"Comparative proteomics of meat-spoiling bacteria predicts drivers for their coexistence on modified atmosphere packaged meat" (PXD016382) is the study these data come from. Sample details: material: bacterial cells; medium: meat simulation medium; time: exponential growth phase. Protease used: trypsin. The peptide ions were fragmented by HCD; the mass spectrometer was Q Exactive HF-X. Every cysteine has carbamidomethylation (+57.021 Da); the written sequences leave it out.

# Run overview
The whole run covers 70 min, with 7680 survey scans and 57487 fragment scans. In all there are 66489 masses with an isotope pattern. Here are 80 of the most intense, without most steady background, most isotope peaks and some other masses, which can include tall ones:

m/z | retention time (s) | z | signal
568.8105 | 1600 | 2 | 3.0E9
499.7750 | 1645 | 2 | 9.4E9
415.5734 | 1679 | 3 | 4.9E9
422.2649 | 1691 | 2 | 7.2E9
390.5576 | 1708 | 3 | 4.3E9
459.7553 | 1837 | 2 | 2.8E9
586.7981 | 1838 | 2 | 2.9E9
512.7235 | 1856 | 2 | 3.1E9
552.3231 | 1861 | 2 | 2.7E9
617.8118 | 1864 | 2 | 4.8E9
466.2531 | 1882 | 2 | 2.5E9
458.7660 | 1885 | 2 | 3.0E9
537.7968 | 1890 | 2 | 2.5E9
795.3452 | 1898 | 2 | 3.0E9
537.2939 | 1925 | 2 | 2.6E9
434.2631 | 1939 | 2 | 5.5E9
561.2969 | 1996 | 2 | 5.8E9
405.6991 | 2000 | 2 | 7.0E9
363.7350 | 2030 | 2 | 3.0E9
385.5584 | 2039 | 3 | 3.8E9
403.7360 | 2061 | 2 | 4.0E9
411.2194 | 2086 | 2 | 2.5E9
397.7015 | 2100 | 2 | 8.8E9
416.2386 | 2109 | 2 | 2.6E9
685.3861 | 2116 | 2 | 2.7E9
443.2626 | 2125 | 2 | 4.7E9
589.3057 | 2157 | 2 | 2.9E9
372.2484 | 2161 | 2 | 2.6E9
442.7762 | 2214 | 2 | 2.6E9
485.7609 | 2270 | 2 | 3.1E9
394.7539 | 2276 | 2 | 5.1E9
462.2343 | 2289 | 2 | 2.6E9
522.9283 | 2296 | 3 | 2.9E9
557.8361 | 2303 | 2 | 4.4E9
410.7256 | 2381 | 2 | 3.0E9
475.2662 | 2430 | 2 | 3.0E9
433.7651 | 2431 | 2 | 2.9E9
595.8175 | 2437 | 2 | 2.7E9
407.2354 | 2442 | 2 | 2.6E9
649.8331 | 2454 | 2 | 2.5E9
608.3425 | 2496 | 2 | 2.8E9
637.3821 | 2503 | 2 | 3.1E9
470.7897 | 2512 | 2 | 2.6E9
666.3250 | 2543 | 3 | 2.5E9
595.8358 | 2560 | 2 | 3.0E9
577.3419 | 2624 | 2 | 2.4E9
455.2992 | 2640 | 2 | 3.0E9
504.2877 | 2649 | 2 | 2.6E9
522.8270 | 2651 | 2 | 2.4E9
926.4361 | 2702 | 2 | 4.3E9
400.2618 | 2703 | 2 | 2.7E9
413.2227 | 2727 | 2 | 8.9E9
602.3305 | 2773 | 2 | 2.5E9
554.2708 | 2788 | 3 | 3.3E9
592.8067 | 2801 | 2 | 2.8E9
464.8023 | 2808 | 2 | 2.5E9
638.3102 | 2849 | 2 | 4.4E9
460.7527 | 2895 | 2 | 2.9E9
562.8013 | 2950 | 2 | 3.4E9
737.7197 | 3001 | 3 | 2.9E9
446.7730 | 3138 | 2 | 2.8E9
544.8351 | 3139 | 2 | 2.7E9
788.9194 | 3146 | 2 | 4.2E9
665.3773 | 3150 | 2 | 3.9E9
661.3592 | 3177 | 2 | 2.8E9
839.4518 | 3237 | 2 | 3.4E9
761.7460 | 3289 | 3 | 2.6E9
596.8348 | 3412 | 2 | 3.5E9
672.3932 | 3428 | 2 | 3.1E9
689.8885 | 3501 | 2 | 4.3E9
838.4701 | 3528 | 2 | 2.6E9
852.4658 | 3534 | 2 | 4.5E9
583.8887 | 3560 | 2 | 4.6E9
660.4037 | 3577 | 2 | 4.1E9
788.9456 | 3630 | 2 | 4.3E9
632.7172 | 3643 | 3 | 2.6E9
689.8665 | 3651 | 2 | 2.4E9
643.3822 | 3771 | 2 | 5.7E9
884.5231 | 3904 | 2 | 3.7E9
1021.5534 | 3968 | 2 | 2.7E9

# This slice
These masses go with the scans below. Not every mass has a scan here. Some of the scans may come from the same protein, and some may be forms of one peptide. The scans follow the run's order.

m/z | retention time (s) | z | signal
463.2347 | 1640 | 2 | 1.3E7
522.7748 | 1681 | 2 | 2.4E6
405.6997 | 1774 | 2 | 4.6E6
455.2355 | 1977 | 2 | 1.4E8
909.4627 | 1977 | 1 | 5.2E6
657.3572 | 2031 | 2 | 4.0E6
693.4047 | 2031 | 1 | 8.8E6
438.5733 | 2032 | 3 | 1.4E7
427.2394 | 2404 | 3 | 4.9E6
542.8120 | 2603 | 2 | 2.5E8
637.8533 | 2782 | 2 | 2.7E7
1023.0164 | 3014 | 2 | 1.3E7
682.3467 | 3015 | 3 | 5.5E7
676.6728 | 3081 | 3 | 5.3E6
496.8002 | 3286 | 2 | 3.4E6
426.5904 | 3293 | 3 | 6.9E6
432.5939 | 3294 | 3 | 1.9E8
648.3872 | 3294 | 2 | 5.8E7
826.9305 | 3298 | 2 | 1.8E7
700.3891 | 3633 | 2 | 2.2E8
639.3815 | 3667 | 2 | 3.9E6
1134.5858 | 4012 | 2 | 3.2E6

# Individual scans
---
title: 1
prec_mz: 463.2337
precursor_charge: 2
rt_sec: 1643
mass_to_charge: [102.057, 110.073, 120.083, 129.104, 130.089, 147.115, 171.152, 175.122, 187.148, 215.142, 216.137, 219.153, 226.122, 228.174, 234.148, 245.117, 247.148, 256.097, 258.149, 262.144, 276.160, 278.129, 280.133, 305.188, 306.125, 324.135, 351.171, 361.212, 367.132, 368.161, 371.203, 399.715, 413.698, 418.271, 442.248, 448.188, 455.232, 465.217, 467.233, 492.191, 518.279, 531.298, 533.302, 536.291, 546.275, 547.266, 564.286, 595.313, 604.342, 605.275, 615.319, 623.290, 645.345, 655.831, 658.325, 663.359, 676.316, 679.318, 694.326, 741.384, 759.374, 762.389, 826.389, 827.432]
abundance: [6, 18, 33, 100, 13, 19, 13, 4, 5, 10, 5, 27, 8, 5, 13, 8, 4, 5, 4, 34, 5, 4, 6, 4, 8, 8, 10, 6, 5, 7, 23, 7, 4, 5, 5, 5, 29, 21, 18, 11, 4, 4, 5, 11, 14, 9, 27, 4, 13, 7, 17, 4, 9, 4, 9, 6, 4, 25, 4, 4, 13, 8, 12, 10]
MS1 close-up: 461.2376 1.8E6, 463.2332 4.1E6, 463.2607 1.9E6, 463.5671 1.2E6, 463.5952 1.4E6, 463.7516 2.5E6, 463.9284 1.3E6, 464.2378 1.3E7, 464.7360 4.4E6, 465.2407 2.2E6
Peak labels:
- 147.115: y1
- 276.160: y2
- 679.318: y6
- 826.389: y7
- 413.698: y7^2
- 247.148: b2
- 129.104: y1-H2O
- 130.089: y1-NH3
- 258.149: y2-H2O
- 615.319: y6-CH4SO
- 762.389: y7-CH4SO
- 219.153: a2
- 102.057: E immonium
- 120.083: F immonium
Matches:
  VFGQM[Oxidation]AEK (very strong, 98%)

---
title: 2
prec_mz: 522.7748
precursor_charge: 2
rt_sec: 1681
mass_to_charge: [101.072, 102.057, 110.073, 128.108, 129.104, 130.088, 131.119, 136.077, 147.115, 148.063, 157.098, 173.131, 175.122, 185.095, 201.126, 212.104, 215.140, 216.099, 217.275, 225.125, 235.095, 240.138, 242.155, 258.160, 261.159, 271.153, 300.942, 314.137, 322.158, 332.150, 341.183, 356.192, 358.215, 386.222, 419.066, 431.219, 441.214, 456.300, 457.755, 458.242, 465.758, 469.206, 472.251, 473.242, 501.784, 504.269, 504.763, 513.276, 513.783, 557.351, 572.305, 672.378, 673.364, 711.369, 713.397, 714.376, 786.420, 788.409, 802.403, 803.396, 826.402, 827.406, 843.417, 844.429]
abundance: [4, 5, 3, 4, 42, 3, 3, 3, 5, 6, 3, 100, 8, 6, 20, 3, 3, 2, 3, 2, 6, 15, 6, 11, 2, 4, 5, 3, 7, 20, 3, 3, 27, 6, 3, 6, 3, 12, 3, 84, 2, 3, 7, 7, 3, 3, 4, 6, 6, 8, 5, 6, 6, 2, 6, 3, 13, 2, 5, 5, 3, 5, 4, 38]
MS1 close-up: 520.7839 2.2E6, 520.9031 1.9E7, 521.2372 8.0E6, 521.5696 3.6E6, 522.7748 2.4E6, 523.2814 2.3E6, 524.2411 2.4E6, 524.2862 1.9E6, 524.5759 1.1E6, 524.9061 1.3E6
Peak labels:
- 147.115: y1
- 261.159: y2
- 358.215: y3
- 673.364: y6
- 844.429: y8
- 201.126: b2
- 473.242: b5
- 129.104: y1-H2O
- 130.088: y1-NH3
- 341.183: y3-NH3
- 827.406: y8-NH3
- 240.138: b3-H2O
- 173.131: a2
Matches:
  SIGNTVDPNK (strong, 90%)

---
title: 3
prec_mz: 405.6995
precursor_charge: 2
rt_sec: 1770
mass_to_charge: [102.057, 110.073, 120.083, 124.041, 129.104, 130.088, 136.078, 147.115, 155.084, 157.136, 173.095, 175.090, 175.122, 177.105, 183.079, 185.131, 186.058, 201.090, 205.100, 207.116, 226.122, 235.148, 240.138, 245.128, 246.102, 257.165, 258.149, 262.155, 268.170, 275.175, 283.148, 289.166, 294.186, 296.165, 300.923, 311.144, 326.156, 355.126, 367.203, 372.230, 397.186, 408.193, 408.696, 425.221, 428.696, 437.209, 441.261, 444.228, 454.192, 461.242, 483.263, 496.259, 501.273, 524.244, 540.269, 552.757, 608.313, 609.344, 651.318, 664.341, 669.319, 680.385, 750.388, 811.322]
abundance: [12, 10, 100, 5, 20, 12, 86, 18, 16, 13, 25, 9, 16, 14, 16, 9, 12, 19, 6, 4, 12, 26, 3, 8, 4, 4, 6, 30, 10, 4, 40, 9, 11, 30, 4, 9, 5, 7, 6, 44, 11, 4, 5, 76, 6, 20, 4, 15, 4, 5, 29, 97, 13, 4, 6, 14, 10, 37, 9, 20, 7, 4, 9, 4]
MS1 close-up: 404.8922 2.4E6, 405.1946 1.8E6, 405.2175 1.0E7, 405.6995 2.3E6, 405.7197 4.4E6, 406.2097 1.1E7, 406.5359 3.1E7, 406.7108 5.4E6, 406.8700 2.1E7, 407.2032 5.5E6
Peak labels: nothing assigned
Matches: no reliable match

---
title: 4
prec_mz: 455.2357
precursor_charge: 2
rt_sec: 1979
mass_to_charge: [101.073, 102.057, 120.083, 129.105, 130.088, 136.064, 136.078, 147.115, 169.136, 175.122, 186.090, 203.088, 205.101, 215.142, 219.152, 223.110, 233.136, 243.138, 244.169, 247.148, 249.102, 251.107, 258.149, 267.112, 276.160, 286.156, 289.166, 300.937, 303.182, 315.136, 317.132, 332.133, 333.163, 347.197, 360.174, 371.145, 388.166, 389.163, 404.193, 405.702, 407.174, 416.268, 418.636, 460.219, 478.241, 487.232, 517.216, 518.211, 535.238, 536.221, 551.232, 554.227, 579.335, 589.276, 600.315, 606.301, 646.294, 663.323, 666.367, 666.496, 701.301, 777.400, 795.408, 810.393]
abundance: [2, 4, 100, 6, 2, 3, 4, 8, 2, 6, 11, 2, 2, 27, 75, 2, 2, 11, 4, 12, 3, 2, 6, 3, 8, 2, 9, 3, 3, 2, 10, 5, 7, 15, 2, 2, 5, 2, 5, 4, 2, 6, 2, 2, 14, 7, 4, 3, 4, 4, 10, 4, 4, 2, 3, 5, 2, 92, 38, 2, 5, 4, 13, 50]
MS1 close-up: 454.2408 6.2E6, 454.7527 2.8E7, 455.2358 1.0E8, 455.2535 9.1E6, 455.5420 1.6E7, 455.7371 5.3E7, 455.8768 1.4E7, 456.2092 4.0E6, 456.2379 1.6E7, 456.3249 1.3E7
Against scan 1, this peptide measures about 16.00 Da lighter. The peaks in common include scan 1's b2, y1 and y2. Moved by the same mass, divided by the ion's charge: that scan's y6 to 663.323, y7 to 810.393, y7^2 to 405.702.
Peak labels:
- 147.115: y1
- 276.160: y2
- 347.197: y3
- 478.241: y4
- 606.301: y5
- 663.323: y6
- 810.393: y7
- 405.702: y7^2
- 247.148: b2
- 129.105: y1-H2O
- 130.088: y1-NH3
- 258.149: y2-H2O
- 589.276: y5-NH3
- 646.294: y6-NH3
- 286.156: b3-H2O
- 219.152: a2
- 186.090: int GQ
- 203.088: int MA
- 205.101: int FG
- 317.132: int GQM
- 332.133: int MAE
- 333.163: int FGQ
- 101.073: Q immonium
- 102.057: E immonium
- 120.083: F immonium
Matches:
  VFGQMAEK (very strong, 99%)

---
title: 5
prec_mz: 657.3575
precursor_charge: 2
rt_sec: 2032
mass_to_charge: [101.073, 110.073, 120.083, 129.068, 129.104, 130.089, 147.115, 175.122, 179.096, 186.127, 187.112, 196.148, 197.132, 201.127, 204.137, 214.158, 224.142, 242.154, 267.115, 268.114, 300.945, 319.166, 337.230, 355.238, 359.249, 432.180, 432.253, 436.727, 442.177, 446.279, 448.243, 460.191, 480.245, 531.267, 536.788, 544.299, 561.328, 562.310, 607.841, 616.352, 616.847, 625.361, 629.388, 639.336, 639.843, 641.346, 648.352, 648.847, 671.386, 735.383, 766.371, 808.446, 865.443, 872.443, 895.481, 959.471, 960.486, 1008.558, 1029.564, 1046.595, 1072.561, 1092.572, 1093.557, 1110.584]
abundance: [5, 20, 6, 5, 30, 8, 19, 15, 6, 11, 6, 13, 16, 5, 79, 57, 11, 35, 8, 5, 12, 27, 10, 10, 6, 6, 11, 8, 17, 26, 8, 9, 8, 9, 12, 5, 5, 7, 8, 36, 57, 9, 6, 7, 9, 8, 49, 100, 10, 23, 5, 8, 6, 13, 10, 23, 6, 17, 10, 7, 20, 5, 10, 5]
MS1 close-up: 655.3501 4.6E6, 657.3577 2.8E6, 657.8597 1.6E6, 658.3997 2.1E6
Peak labels:
- 147.115: y1
- 204.137: y2
- 319.166: y3
- 432.253: y4
- 735.383: y7
- 872.443: y8
- 436.727: y8^2
- 959.471: y9
- 480.245: y9^2
- 1072.561: y10
- 536.788: y10^2
- 242.154: b2
- 355.238: b3
- 1110.584: b10
- 129.104: y1-H2O
- 130.089: y1-NH3
- 186.127: y2-H2O
- 187.112: y2-NH3
- 671.386: y7-CH4SO
- 808.446: y8-CH4SO
- 895.481: y9-CH4SO
- 448.243: y9-CH4SO^2
- 1008.558: y10-CH4SO
- 224.142: b2-H2O
- 337.230: b3-H2O
- 561.328: b5-H2O
- 562.310: b5-NH3
- 766.371: b7-NH3
- 865.443: b8-NH3
- 1092.572: b10-H2O
- 1093.557: b10-NH3
- 101.073: a1
- 214.158: a2
- 625.361: p-CH4SO^2
- 648.352: p-H2O^2
- 648.847: p-NH3^2
- 201.127: int LS
- 110.073: H immonium
Matches:
  QILSHGM[Oxidation]VLDGK (very strong, 99%)

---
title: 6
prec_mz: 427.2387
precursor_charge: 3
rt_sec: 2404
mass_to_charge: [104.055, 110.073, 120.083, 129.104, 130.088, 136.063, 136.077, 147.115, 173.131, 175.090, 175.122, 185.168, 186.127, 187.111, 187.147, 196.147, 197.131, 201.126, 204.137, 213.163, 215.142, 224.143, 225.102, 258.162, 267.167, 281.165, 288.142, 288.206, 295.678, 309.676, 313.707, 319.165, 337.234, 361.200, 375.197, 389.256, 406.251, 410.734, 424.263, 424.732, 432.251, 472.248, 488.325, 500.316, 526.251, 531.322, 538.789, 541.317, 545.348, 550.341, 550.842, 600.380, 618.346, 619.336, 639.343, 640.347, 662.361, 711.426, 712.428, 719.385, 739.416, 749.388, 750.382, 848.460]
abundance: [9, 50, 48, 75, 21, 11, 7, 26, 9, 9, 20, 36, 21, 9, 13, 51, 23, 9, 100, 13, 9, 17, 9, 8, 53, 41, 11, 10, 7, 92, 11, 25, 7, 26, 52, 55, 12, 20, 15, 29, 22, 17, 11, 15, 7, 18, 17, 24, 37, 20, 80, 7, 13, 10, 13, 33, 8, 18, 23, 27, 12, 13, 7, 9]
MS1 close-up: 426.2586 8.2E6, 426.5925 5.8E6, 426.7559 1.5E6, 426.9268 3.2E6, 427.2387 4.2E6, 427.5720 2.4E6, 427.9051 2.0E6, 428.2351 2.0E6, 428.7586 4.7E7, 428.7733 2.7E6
Compared with scan 5, this peptide measures about 34.01 Da lighter. Recurring here: scan 5's y1, y2, y3 and y4.
Peak labels:
- 147.115: y1
- 204.137: y2
- 319.165: y3
- 432.251: y4
- 531.322: y5
- 662.361: y6
- 719.385: y7
- 424.263: b4
- 281.165: b5^2
- 618.346: b6
- 309.676: b6^2
- 749.388: b7
- 375.197: b7^2
- 848.460: b8
- 424.732: b8^2
- 538.789: b10^2
- 129.104: y1-H2O
- 130.088: y1-NH3
- 186.127: y2-H2O
- 187.111: y2-NH3
- 224.143: b2-H2O
- 406.251: b4-H2O
- 185.168: int VL-CO
- 213.163: int VL
- 288.142: int GMV
- 104.055: M immonium
- 110.073: H immonium
Matches:
  QILS[Dehydrated]HGMVLDGK (moderate, 65%)

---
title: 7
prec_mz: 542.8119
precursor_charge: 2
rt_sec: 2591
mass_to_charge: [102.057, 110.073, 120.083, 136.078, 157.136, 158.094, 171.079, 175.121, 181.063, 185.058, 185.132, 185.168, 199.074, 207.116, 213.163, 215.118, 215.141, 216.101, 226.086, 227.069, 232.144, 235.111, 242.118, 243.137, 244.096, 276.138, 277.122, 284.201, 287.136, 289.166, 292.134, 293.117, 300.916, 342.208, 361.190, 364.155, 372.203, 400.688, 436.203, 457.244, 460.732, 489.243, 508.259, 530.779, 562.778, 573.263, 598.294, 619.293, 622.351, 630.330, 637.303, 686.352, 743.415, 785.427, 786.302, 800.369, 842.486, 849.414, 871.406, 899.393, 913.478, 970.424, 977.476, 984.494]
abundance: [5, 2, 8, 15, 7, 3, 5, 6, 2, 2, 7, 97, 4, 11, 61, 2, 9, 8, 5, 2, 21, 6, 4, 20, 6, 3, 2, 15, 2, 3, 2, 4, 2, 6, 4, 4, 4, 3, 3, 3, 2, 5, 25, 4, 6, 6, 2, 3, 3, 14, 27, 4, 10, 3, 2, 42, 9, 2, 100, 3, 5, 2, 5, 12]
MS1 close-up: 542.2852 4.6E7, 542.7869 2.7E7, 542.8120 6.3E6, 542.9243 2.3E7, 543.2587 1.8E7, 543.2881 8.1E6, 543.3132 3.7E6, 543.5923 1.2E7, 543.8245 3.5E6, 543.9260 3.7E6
Peak labels:
- 175.121: y1
- 232.144: y2
- 630.330: y6
- 743.415: y7
- 842.486: y8
- 243.137: b2
- 342.208: b3
- 158.094: y1-NH3
- 215.118: y2-NH3
- 215.141: a2
- 102.057: E immonium
Matches:
  LEVISPVDGR (very strong, 99%)
Probable second peptide in the scan: VLAYEFEGR (2+, m/z 542.28): b2 213.163, b3 284.201, y3 361.190, y4 508.259, y5 637.303, y6 800.369, y7 871.406, y8 984.494

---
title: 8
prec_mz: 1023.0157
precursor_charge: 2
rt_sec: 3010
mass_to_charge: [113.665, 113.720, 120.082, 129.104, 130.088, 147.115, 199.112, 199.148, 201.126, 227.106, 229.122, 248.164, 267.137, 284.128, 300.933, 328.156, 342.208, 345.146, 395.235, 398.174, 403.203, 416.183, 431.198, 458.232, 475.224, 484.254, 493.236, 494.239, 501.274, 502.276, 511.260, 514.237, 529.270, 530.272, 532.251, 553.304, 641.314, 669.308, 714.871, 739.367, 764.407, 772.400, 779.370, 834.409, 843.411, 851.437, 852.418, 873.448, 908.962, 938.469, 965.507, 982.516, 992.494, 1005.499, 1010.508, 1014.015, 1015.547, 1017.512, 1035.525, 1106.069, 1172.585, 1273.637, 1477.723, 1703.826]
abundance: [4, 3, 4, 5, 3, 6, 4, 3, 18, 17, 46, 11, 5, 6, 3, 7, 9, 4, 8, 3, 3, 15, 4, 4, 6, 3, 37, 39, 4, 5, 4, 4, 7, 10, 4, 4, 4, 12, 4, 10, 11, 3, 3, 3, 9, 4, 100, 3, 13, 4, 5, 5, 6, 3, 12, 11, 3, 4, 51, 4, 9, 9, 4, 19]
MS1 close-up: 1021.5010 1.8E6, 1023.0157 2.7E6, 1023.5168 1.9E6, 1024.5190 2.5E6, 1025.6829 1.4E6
Peak labels:
- 147.115: y1
- 248.164: y2
- 395.235: y3
- 553.304: y5
- 764.407: y7
- 851.437: y8
- 938.469: y9
- 1035.525: y10
- 1172.585: y11
- 1273.637: y12
- 1477.723: y14
- 739.367: y14^2
- 1703.826: y16
- 852.418: y16^2
- 908.962: y17^2
- 965.507: y18^2
- 229.122: b2
- 342.208: b3
- 772.400: b7
- 873.448: b8
- 1010.508: b9
- 641.314: b12^2
- 129.104: y1-H2O
- 130.088: y1-NH3
- 834.409: y8-NH3
- 1017.512: y10-H2O
- 843.411: y16-H2O^2
- 992.494: b9-H2O
- 201.126: a2
- 982.516: a9
- 1014.015: p-H2O^2
- 199.112: int PE-CO
- 227.106: int PE
- 284.128: int PEG
- 431.198: int PEGF
- 532.251: int PEGFT
- 669.308: int PEGFTH
- 120.082: F immonium
Matches:
  DLLPEGFTHPSSPNGTFTK (very strong, 99%)

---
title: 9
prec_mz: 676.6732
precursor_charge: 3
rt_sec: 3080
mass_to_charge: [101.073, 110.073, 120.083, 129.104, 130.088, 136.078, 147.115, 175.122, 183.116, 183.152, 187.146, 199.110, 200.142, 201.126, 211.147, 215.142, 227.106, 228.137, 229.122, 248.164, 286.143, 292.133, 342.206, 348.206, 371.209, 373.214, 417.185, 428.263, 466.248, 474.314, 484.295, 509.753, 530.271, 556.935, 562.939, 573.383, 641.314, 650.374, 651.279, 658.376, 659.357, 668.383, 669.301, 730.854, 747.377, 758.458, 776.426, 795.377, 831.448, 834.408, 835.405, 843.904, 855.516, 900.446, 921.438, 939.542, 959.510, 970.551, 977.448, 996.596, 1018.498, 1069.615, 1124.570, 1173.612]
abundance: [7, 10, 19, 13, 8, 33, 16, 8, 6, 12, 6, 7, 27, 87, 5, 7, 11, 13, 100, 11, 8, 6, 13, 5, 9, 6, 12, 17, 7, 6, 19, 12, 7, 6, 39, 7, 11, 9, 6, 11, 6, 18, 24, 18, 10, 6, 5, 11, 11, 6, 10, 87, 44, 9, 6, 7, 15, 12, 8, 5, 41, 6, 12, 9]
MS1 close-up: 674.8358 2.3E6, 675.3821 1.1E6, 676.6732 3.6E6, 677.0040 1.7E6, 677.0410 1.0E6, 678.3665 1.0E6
Against scan 8, the neutral mass is about 17.02 Da lighter. Recurring here: scan 8's b2, b3, b12^2, y1 and y2. Shifted by that mass, divided by the ion's charge: that scan's y7 to 747.377, y8 to 834.408, y9 to 921.438, y10 to 1018.498, y14^2 to 730.854.
Peak labels:
- 147.115: y1
- 248.164: y2
- 747.377: y7
- 834.408: y8
- 921.438: y9
- 1018.498: y10
- 509.753: y10^2
- 730.854: y14^2
- 795.377: y15^2
- 843.904: y16^2
- 562.939: y16^3
- 900.446: y17^2
- 229.122: b2
- 342.206: b3
- 641.314: b12^2
- 129.104: y1-H2O
- 130.088: y1-NH3
- 201.126: a2
- 183.152: int LP-CO
- 199.110: int PE-CO
- 211.147: int LP
- 227.106: int PE
- 110.073: H immonium
- 120.083: F immonium
Matches:
  DLLPEGFTHPSSPN[Ammonia-loss]GTFTK (moderate, 70%)

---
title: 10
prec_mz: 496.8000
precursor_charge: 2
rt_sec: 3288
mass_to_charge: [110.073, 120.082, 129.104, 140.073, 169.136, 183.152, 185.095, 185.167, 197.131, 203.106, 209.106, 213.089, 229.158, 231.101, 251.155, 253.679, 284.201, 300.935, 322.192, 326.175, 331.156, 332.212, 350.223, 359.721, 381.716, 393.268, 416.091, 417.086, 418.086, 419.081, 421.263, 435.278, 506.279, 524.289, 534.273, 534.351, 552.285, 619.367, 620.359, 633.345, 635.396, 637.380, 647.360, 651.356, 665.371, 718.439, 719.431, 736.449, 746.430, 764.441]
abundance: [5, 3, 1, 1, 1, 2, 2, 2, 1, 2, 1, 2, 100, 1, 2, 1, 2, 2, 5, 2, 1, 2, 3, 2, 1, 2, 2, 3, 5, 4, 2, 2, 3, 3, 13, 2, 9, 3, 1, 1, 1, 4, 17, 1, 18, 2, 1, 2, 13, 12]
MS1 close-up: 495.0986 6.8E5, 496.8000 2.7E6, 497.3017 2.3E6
Peak labels:
- 229.158: y2
- 231.101: b2
- 552.285: b5
- 665.371: b6
- 764.441: b7
- 213.089: b2-H2O
- 326.175: b3-H2O
- 534.273: b5-H2O
- 647.360: b6-H2O
- 746.430: b7-H2O
- 203.106: a2
- 524.289: a5
- 637.380: a6
- 736.449: a7
- 169.136: int VP-CO
- 197.131: int VP
- 209.106: int AH
- 251.155: int HL
- 322.192: int IAH
- 350.223: int HLV
- 421.263: int AHLV
- 435.278: int IAHL
- 110.073: H immonium
Matches:
  ETIAHLVPL (strong, 95%)

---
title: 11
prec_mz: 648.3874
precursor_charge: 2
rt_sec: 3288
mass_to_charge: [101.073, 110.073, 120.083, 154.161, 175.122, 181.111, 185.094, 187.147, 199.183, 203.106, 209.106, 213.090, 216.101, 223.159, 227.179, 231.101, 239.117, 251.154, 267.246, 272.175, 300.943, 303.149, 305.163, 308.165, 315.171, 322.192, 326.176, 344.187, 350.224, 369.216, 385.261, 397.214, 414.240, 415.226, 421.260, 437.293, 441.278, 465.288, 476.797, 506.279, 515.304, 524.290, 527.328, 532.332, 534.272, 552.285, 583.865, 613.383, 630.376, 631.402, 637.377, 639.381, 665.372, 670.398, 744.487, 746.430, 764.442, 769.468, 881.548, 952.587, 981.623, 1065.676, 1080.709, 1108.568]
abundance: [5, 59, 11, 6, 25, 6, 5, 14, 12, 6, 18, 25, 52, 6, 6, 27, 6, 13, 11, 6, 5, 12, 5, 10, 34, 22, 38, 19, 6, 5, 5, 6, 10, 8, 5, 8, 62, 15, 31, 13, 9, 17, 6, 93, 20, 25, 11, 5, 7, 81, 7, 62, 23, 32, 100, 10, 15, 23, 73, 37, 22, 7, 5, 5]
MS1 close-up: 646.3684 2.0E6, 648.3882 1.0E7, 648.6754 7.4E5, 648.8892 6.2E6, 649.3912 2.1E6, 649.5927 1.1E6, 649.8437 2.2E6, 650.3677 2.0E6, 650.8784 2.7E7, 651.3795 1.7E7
Compared with scan 10, this peptide measures about 303.17 Da heavier. Shared peaks include that scan's b2, b5, b6 and b7. Moved by the same mass: that scan's y2 to 532.332 (y4 here).
Peak labels:
- 175.122: y1
- 322.192: y2
- 532.332: y4
- 631.402: y5
- 744.487: y6
- 881.548: y7
- 441.278: y7^2
- 952.587: y8
- 476.797: y8^2
- 1065.676: y9
- 583.865: y10^2
- 231.101: b2
- 344.187: b3
- 415.226: b4
- 552.285: b5
- 665.372: b6
- 764.442: b7
- 305.163: y2-NH3
- 515.304: y4-NH3
- 213.090: b2-H2O
- 326.176: b3-H2O
- 397.214: b4-H2O
- 534.272: b5-H2O
- 746.430: b7-H2O
- 203.106: a2
- 524.290: a5
- 637.377: a6
- 639.381: p-H2O^2
- 181.111: int AH-CO
- 209.106: int AH
- 223.159: int HL-CO
- 251.154: int HL
- 350.224: int HLV
- 421.260: int AHLV
- 110.073: H immonium
- 120.083: F immonium
Matches:
  ETIAHLVPLFR (very strong, 99%)
Probable second peptide in the scan: TNVVLVGVELPR (2+, m/z 648.40): b2 216.101, y2 272.175, b3 315.171, y3 385.261, b4 414.240, b5 527.328, y6 670.398, y7 769.468, y9 981.623

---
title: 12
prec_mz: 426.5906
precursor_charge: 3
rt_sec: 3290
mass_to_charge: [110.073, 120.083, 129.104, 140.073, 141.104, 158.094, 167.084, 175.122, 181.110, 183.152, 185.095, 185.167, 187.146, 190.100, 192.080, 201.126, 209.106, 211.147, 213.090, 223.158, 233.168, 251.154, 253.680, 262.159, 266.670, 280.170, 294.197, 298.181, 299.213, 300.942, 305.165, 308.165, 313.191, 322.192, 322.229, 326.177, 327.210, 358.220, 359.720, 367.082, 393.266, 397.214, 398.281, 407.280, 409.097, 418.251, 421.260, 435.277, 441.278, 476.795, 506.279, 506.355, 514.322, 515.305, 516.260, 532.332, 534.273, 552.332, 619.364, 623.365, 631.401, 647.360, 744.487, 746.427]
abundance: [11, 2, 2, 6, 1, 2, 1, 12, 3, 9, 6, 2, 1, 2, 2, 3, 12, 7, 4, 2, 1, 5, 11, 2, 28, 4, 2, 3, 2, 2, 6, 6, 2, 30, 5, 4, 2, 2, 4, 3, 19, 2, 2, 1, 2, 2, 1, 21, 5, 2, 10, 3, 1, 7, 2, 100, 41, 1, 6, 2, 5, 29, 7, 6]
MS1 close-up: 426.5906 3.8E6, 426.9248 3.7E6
Compared with scan 11, this peptide measures about 18.01 Da lighter. Shared peaks include scan 11's y1, y2, y4, y5, y6, y7^2 and y8^2. Moved by the same mass: that scan's b2 to 213.090, b3 to 326.177, b4 to 397.214, b5 to 534.273, b6 to 647.360.
Peak labels:
- 175.122: y1
- 322.192: y2
- 435.277: y3
- 532.332: y4
- 266.670: y4^2
- 631.401: y5
- 744.487: y6
- 441.278: y7^2
- 476.795: y8^2
- 213.090: b2
- 326.177: b3
- 397.214: b4
- 534.273: b5
- 647.360: b6
- 746.427: b7
- 158.094: y1-NH3
- 305.165: y2-NH3
- 418.251: y3-NH3
- 514.322: y4-H2O
- 515.305: y4-NH3
- 308.165: b3-H2O
- 516.260: b5-H2O
- 185.095: a2
- 298.181: a3
- 506.279: a5
- 619.364: a6
- 181.110: int AH-CO
- 183.152: int PL-CO
- 209.106: int AH
- 211.147: int PL
- 223.158: int HL-CO
- 251.154: int HL
- 358.220: int PLF
- 421.260: int AHLV
- 110.073: H immonium
- 120.083: F immonium
Matches:
  [Glu->pyro-Glu]-ETIAHLVPLFR (moderate, 75%)

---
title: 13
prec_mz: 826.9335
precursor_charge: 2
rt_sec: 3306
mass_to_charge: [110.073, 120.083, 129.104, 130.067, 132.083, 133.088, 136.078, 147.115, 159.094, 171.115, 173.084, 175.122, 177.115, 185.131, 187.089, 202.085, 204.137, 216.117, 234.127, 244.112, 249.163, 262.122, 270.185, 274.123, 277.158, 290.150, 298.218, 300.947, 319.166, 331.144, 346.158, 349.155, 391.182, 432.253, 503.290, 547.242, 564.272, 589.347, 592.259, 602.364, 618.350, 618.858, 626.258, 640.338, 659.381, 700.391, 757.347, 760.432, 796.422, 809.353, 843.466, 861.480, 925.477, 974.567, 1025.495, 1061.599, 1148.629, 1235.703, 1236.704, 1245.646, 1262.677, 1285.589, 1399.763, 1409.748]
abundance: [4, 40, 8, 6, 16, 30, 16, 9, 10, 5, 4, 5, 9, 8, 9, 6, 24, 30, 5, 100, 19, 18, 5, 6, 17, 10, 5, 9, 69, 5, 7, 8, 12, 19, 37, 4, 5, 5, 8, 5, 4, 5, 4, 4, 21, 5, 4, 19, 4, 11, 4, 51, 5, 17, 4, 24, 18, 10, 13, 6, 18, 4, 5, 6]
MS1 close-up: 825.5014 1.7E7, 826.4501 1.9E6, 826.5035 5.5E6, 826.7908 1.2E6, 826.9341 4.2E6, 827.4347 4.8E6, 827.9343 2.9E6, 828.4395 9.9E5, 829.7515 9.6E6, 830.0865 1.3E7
Peak labels:
- 147.115: y1
- 204.137: y2
- 319.166: y3
- 432.253: y4
- 503.290: y5
- 602.364: y6
- 659.381: y7
- 760.432: y8
- 861.480: y9
- 974.567: y10
- 1061.599: y11
- 1148.629: y12
- 1262.677: y13
- 1409.748: y14
- 244.112: b2
- 391.182: b3
- 592.259: b5
- 129.104: y1-H2O
- 843.466: y9-H2O
- 1245.646: y13-NH3
- 216.117: a2
- 171.115: int VA
- 185.131: int AI
- 202.085: int NS
- 234.127: int FN-CO
- 262.122: int FN
- 331.144: int FNS-H2O
- 349.155: int FNS
- 120.083: F immonium
- 159.094: W immonium
Matches:
  GWFNSSITTGVAIN[Deamidated]GK (very strong, 99%)

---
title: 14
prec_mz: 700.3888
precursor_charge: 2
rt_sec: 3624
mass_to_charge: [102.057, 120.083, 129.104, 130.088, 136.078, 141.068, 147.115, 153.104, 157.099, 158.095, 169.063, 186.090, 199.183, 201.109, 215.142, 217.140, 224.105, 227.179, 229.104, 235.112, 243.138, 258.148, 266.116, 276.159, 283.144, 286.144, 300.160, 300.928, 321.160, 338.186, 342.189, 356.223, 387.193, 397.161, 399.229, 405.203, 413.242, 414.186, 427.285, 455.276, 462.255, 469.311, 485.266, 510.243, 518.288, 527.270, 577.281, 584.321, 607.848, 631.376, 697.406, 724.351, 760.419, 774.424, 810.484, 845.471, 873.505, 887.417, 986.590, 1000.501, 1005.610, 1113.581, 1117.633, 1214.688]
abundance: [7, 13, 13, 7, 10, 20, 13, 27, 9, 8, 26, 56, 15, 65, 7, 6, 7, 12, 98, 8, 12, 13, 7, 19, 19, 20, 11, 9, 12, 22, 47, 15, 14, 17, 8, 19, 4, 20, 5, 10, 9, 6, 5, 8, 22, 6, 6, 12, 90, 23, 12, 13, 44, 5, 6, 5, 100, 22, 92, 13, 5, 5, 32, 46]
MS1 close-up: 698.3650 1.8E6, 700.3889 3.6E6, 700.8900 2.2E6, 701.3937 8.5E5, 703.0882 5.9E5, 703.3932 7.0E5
Peak labels:
- 147.115: y1
- 276.159: y2
- 405.203: y3
- 518.288: y4
- 631.376: y5
- 760.419: y6
- 873.505: y7
- 986.590: y8
- 1117.633: y9
- 1214.688: y10
- 607.848: y10^2
- 186.090: b2
- 283.144: b3
- 414.186: b4
- 527.270: b5
- 129.104: y1-H2O
- 130.088: y1-NH3
- 258.148: y2-H2O
- 387.193: y3-H2O
- 169.063: b2-NH3
- 266.116: b3-NH3
- 397.161: b4-NH3
- 510.243: b5-NH3
- 158.095: a2
- 199.183: int II-CO
- 201.109: int PM-CO
- 215.142: int IE-CO
- 227.179: int II
- 229.104: int PM
- 243.138: int IE
- 342.189: int PMI
- 356.223: int IIE
- 455.276: int PMII
- 469.311: int IIEL
- 485.266: int ELLE
- 584.321: int PMIIE
- 697.406: int PMIIEL
- 102.057: E immonium
Matches:
  ANPMIIELLEEK (very strong, 99%)

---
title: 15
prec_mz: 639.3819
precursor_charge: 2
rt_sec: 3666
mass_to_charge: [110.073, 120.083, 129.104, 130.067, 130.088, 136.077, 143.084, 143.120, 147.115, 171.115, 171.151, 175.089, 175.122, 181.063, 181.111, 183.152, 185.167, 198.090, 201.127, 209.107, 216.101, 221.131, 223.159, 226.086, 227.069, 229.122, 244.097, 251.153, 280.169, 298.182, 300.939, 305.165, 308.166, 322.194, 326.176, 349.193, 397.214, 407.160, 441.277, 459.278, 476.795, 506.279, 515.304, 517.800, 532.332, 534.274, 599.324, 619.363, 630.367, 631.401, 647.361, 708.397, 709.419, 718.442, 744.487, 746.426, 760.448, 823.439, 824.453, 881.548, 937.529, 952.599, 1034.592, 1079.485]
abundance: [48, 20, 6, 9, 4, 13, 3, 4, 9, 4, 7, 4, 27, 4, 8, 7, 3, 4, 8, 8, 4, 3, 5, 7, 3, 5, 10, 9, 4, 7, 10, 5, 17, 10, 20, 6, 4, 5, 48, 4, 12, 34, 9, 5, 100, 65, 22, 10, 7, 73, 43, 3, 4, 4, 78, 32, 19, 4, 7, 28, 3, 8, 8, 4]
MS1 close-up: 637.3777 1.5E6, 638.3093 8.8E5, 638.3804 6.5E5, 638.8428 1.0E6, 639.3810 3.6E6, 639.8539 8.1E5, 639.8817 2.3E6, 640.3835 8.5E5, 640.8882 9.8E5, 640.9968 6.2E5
Relative to scan 11, the neutral mass is about 18.01 Da lighter. Shared peaks include scan 11's y1, y2, y4, y5, y6, y7, y7^2 and y8^2. Shifted by that mass: scan 11's b3 to 326.176, b4 to 397.214, b5 to 534.274, b6 to 647.361, b7 to 746.426.
Peak labels:
- 175.122: y1
- 322.194: y2
- 532.332: y4
- 631.401: y5
- 744.487: y6
- 881.548: y7
- 441.277: y7^2
- 476.795: y8^2
- 326.176: b3
- 397.214: b4
- 534.274: b5
- 647.361: b6
- 746.426: b7
- 305.165: y2-NH3
- 515.304: y4-NH3
- 308.166: b3-H2O
- 298.182: a3
- 506.279: a5
- 619.363: a6
- 181.111: int AH-CO
- 209.107: int AH
- 223.159: int HL-CO
- 251.153: int HL
- 110.073: H immonium
- 120.083: F immonium
Matches:
  [Glu->pyro-Glu]-ETIAHLVPLFR (moderate, 75%)

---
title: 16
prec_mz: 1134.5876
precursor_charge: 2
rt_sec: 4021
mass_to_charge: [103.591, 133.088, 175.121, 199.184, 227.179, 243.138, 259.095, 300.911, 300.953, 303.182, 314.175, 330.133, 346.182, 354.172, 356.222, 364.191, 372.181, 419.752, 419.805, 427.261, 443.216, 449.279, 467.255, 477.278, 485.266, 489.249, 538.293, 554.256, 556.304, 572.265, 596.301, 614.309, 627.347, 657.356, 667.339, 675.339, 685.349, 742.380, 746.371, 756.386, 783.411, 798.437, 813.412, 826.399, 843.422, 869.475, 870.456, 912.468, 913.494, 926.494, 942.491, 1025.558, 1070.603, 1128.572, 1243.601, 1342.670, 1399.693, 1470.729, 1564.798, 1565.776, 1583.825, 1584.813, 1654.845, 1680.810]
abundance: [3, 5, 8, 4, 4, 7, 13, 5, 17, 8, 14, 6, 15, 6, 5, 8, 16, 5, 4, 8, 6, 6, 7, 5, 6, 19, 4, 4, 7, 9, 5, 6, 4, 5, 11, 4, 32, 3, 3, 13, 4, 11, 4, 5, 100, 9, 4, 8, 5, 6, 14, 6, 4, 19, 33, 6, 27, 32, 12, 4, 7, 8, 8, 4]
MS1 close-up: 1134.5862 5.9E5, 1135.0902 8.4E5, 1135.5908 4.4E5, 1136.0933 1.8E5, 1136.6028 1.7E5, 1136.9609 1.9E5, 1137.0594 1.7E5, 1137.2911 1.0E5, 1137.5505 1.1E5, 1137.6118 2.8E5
Peak labels:
- 175.121: y1
- 303.182: y2
- 489.249: y4
- 746.371: y6
- 843.422: y7
- 942.491: y8
- 1128.572: y9
- 1243.601: y10
- 1342.670: y11
- 1399.693: y12
- 1470.729: y13
- 1583.825: y14
- 1654.845: y15
- 259.095: b2
- 372.181: b3
- 485.266: b4
- 614.309: b5
- 685.349: b6
- 798.437: b7
- 869.475: b8
- 926.494: b9
- 1025.558: b10
- 826.399: y7-NH3
- 783.411: y14-H2O^2
- 354.172: b3-H2O
- 467.255: b4-H2O
- 596.301: b5-H2O
- 667.339: b6-H2O
- 657.356: a6
- 199.184: int IL-CO
- 227.179: int IL
- 243.138: int EI
- 314.175: int LEA
- 356.222: int EIL
- 427.261: int ILEA
Matches:
  EEILEAIAGVDWVPAWGEQR (very strong, 99%)

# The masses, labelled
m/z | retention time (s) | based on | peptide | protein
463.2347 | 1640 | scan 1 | VFGQM[Oxidation]AEK | ileS
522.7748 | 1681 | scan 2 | SIGNTVDPNK | ileS
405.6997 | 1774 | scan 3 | no label | -
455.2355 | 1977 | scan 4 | VFGQMAEK | ileS
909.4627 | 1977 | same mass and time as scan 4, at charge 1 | VFGQMAEK | ileS
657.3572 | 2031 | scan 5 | QILSHGM[Oxidation]VLDGK | ileS
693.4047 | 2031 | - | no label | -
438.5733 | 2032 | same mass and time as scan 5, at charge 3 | QILSHGM[Oxidation]VLDGK | ileS
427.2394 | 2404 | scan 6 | QILS[Dehydrated]HGMVLDGK (uncertain) | ileS, if the peptide is right
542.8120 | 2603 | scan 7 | LEVISPVDGR | ileS
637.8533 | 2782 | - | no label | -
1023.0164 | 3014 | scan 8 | DLLPEGFTHPSSPNGTFTK | ileS
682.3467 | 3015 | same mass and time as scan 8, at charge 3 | DLLPEGFTHPSSPNGTFTK | ileS
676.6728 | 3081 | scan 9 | DLLPEGFTHPSSPN[Ammonia-loss]GTFTK (uncertain) | ileS, if the peptide is right
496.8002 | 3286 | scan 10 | ETIAHLVPL | ileS
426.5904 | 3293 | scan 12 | [Glu->pyro-Glu]-ETIAHLVPLFR (uncertain) | ileS, if the peptide is right
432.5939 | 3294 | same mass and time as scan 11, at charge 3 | ETIAHLVPLFR | ileS
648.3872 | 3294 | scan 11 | ETIAHLVPLFR | ileS
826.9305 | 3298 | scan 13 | GWFNSSITTGVAIN[Deamidated]GK | ileS
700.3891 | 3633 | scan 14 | ANPMIIELLEEK | ileS
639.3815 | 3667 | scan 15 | [Glu->pyro-Glu]-ETIAHLVPLFR (uncertain) | ileS, if the peptide is right
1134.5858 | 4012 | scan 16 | EEILEAIAGVDWVPAWGEQR | ileS

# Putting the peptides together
- Scans 1, 2, 4, 5, 7, 8, 10, 11, 13, 14 and 16: 10 peptides of Isoleucine--tRNA ligase (ileS, A0A1D2JR27). These scans cover residues 166-173, 341-350, 368-379, 419-438, 476-486, 500-518, 559-574, 579-590 and 597-606 of its 926 residues. Scans 6, 9, 12 and 15 may belong here too.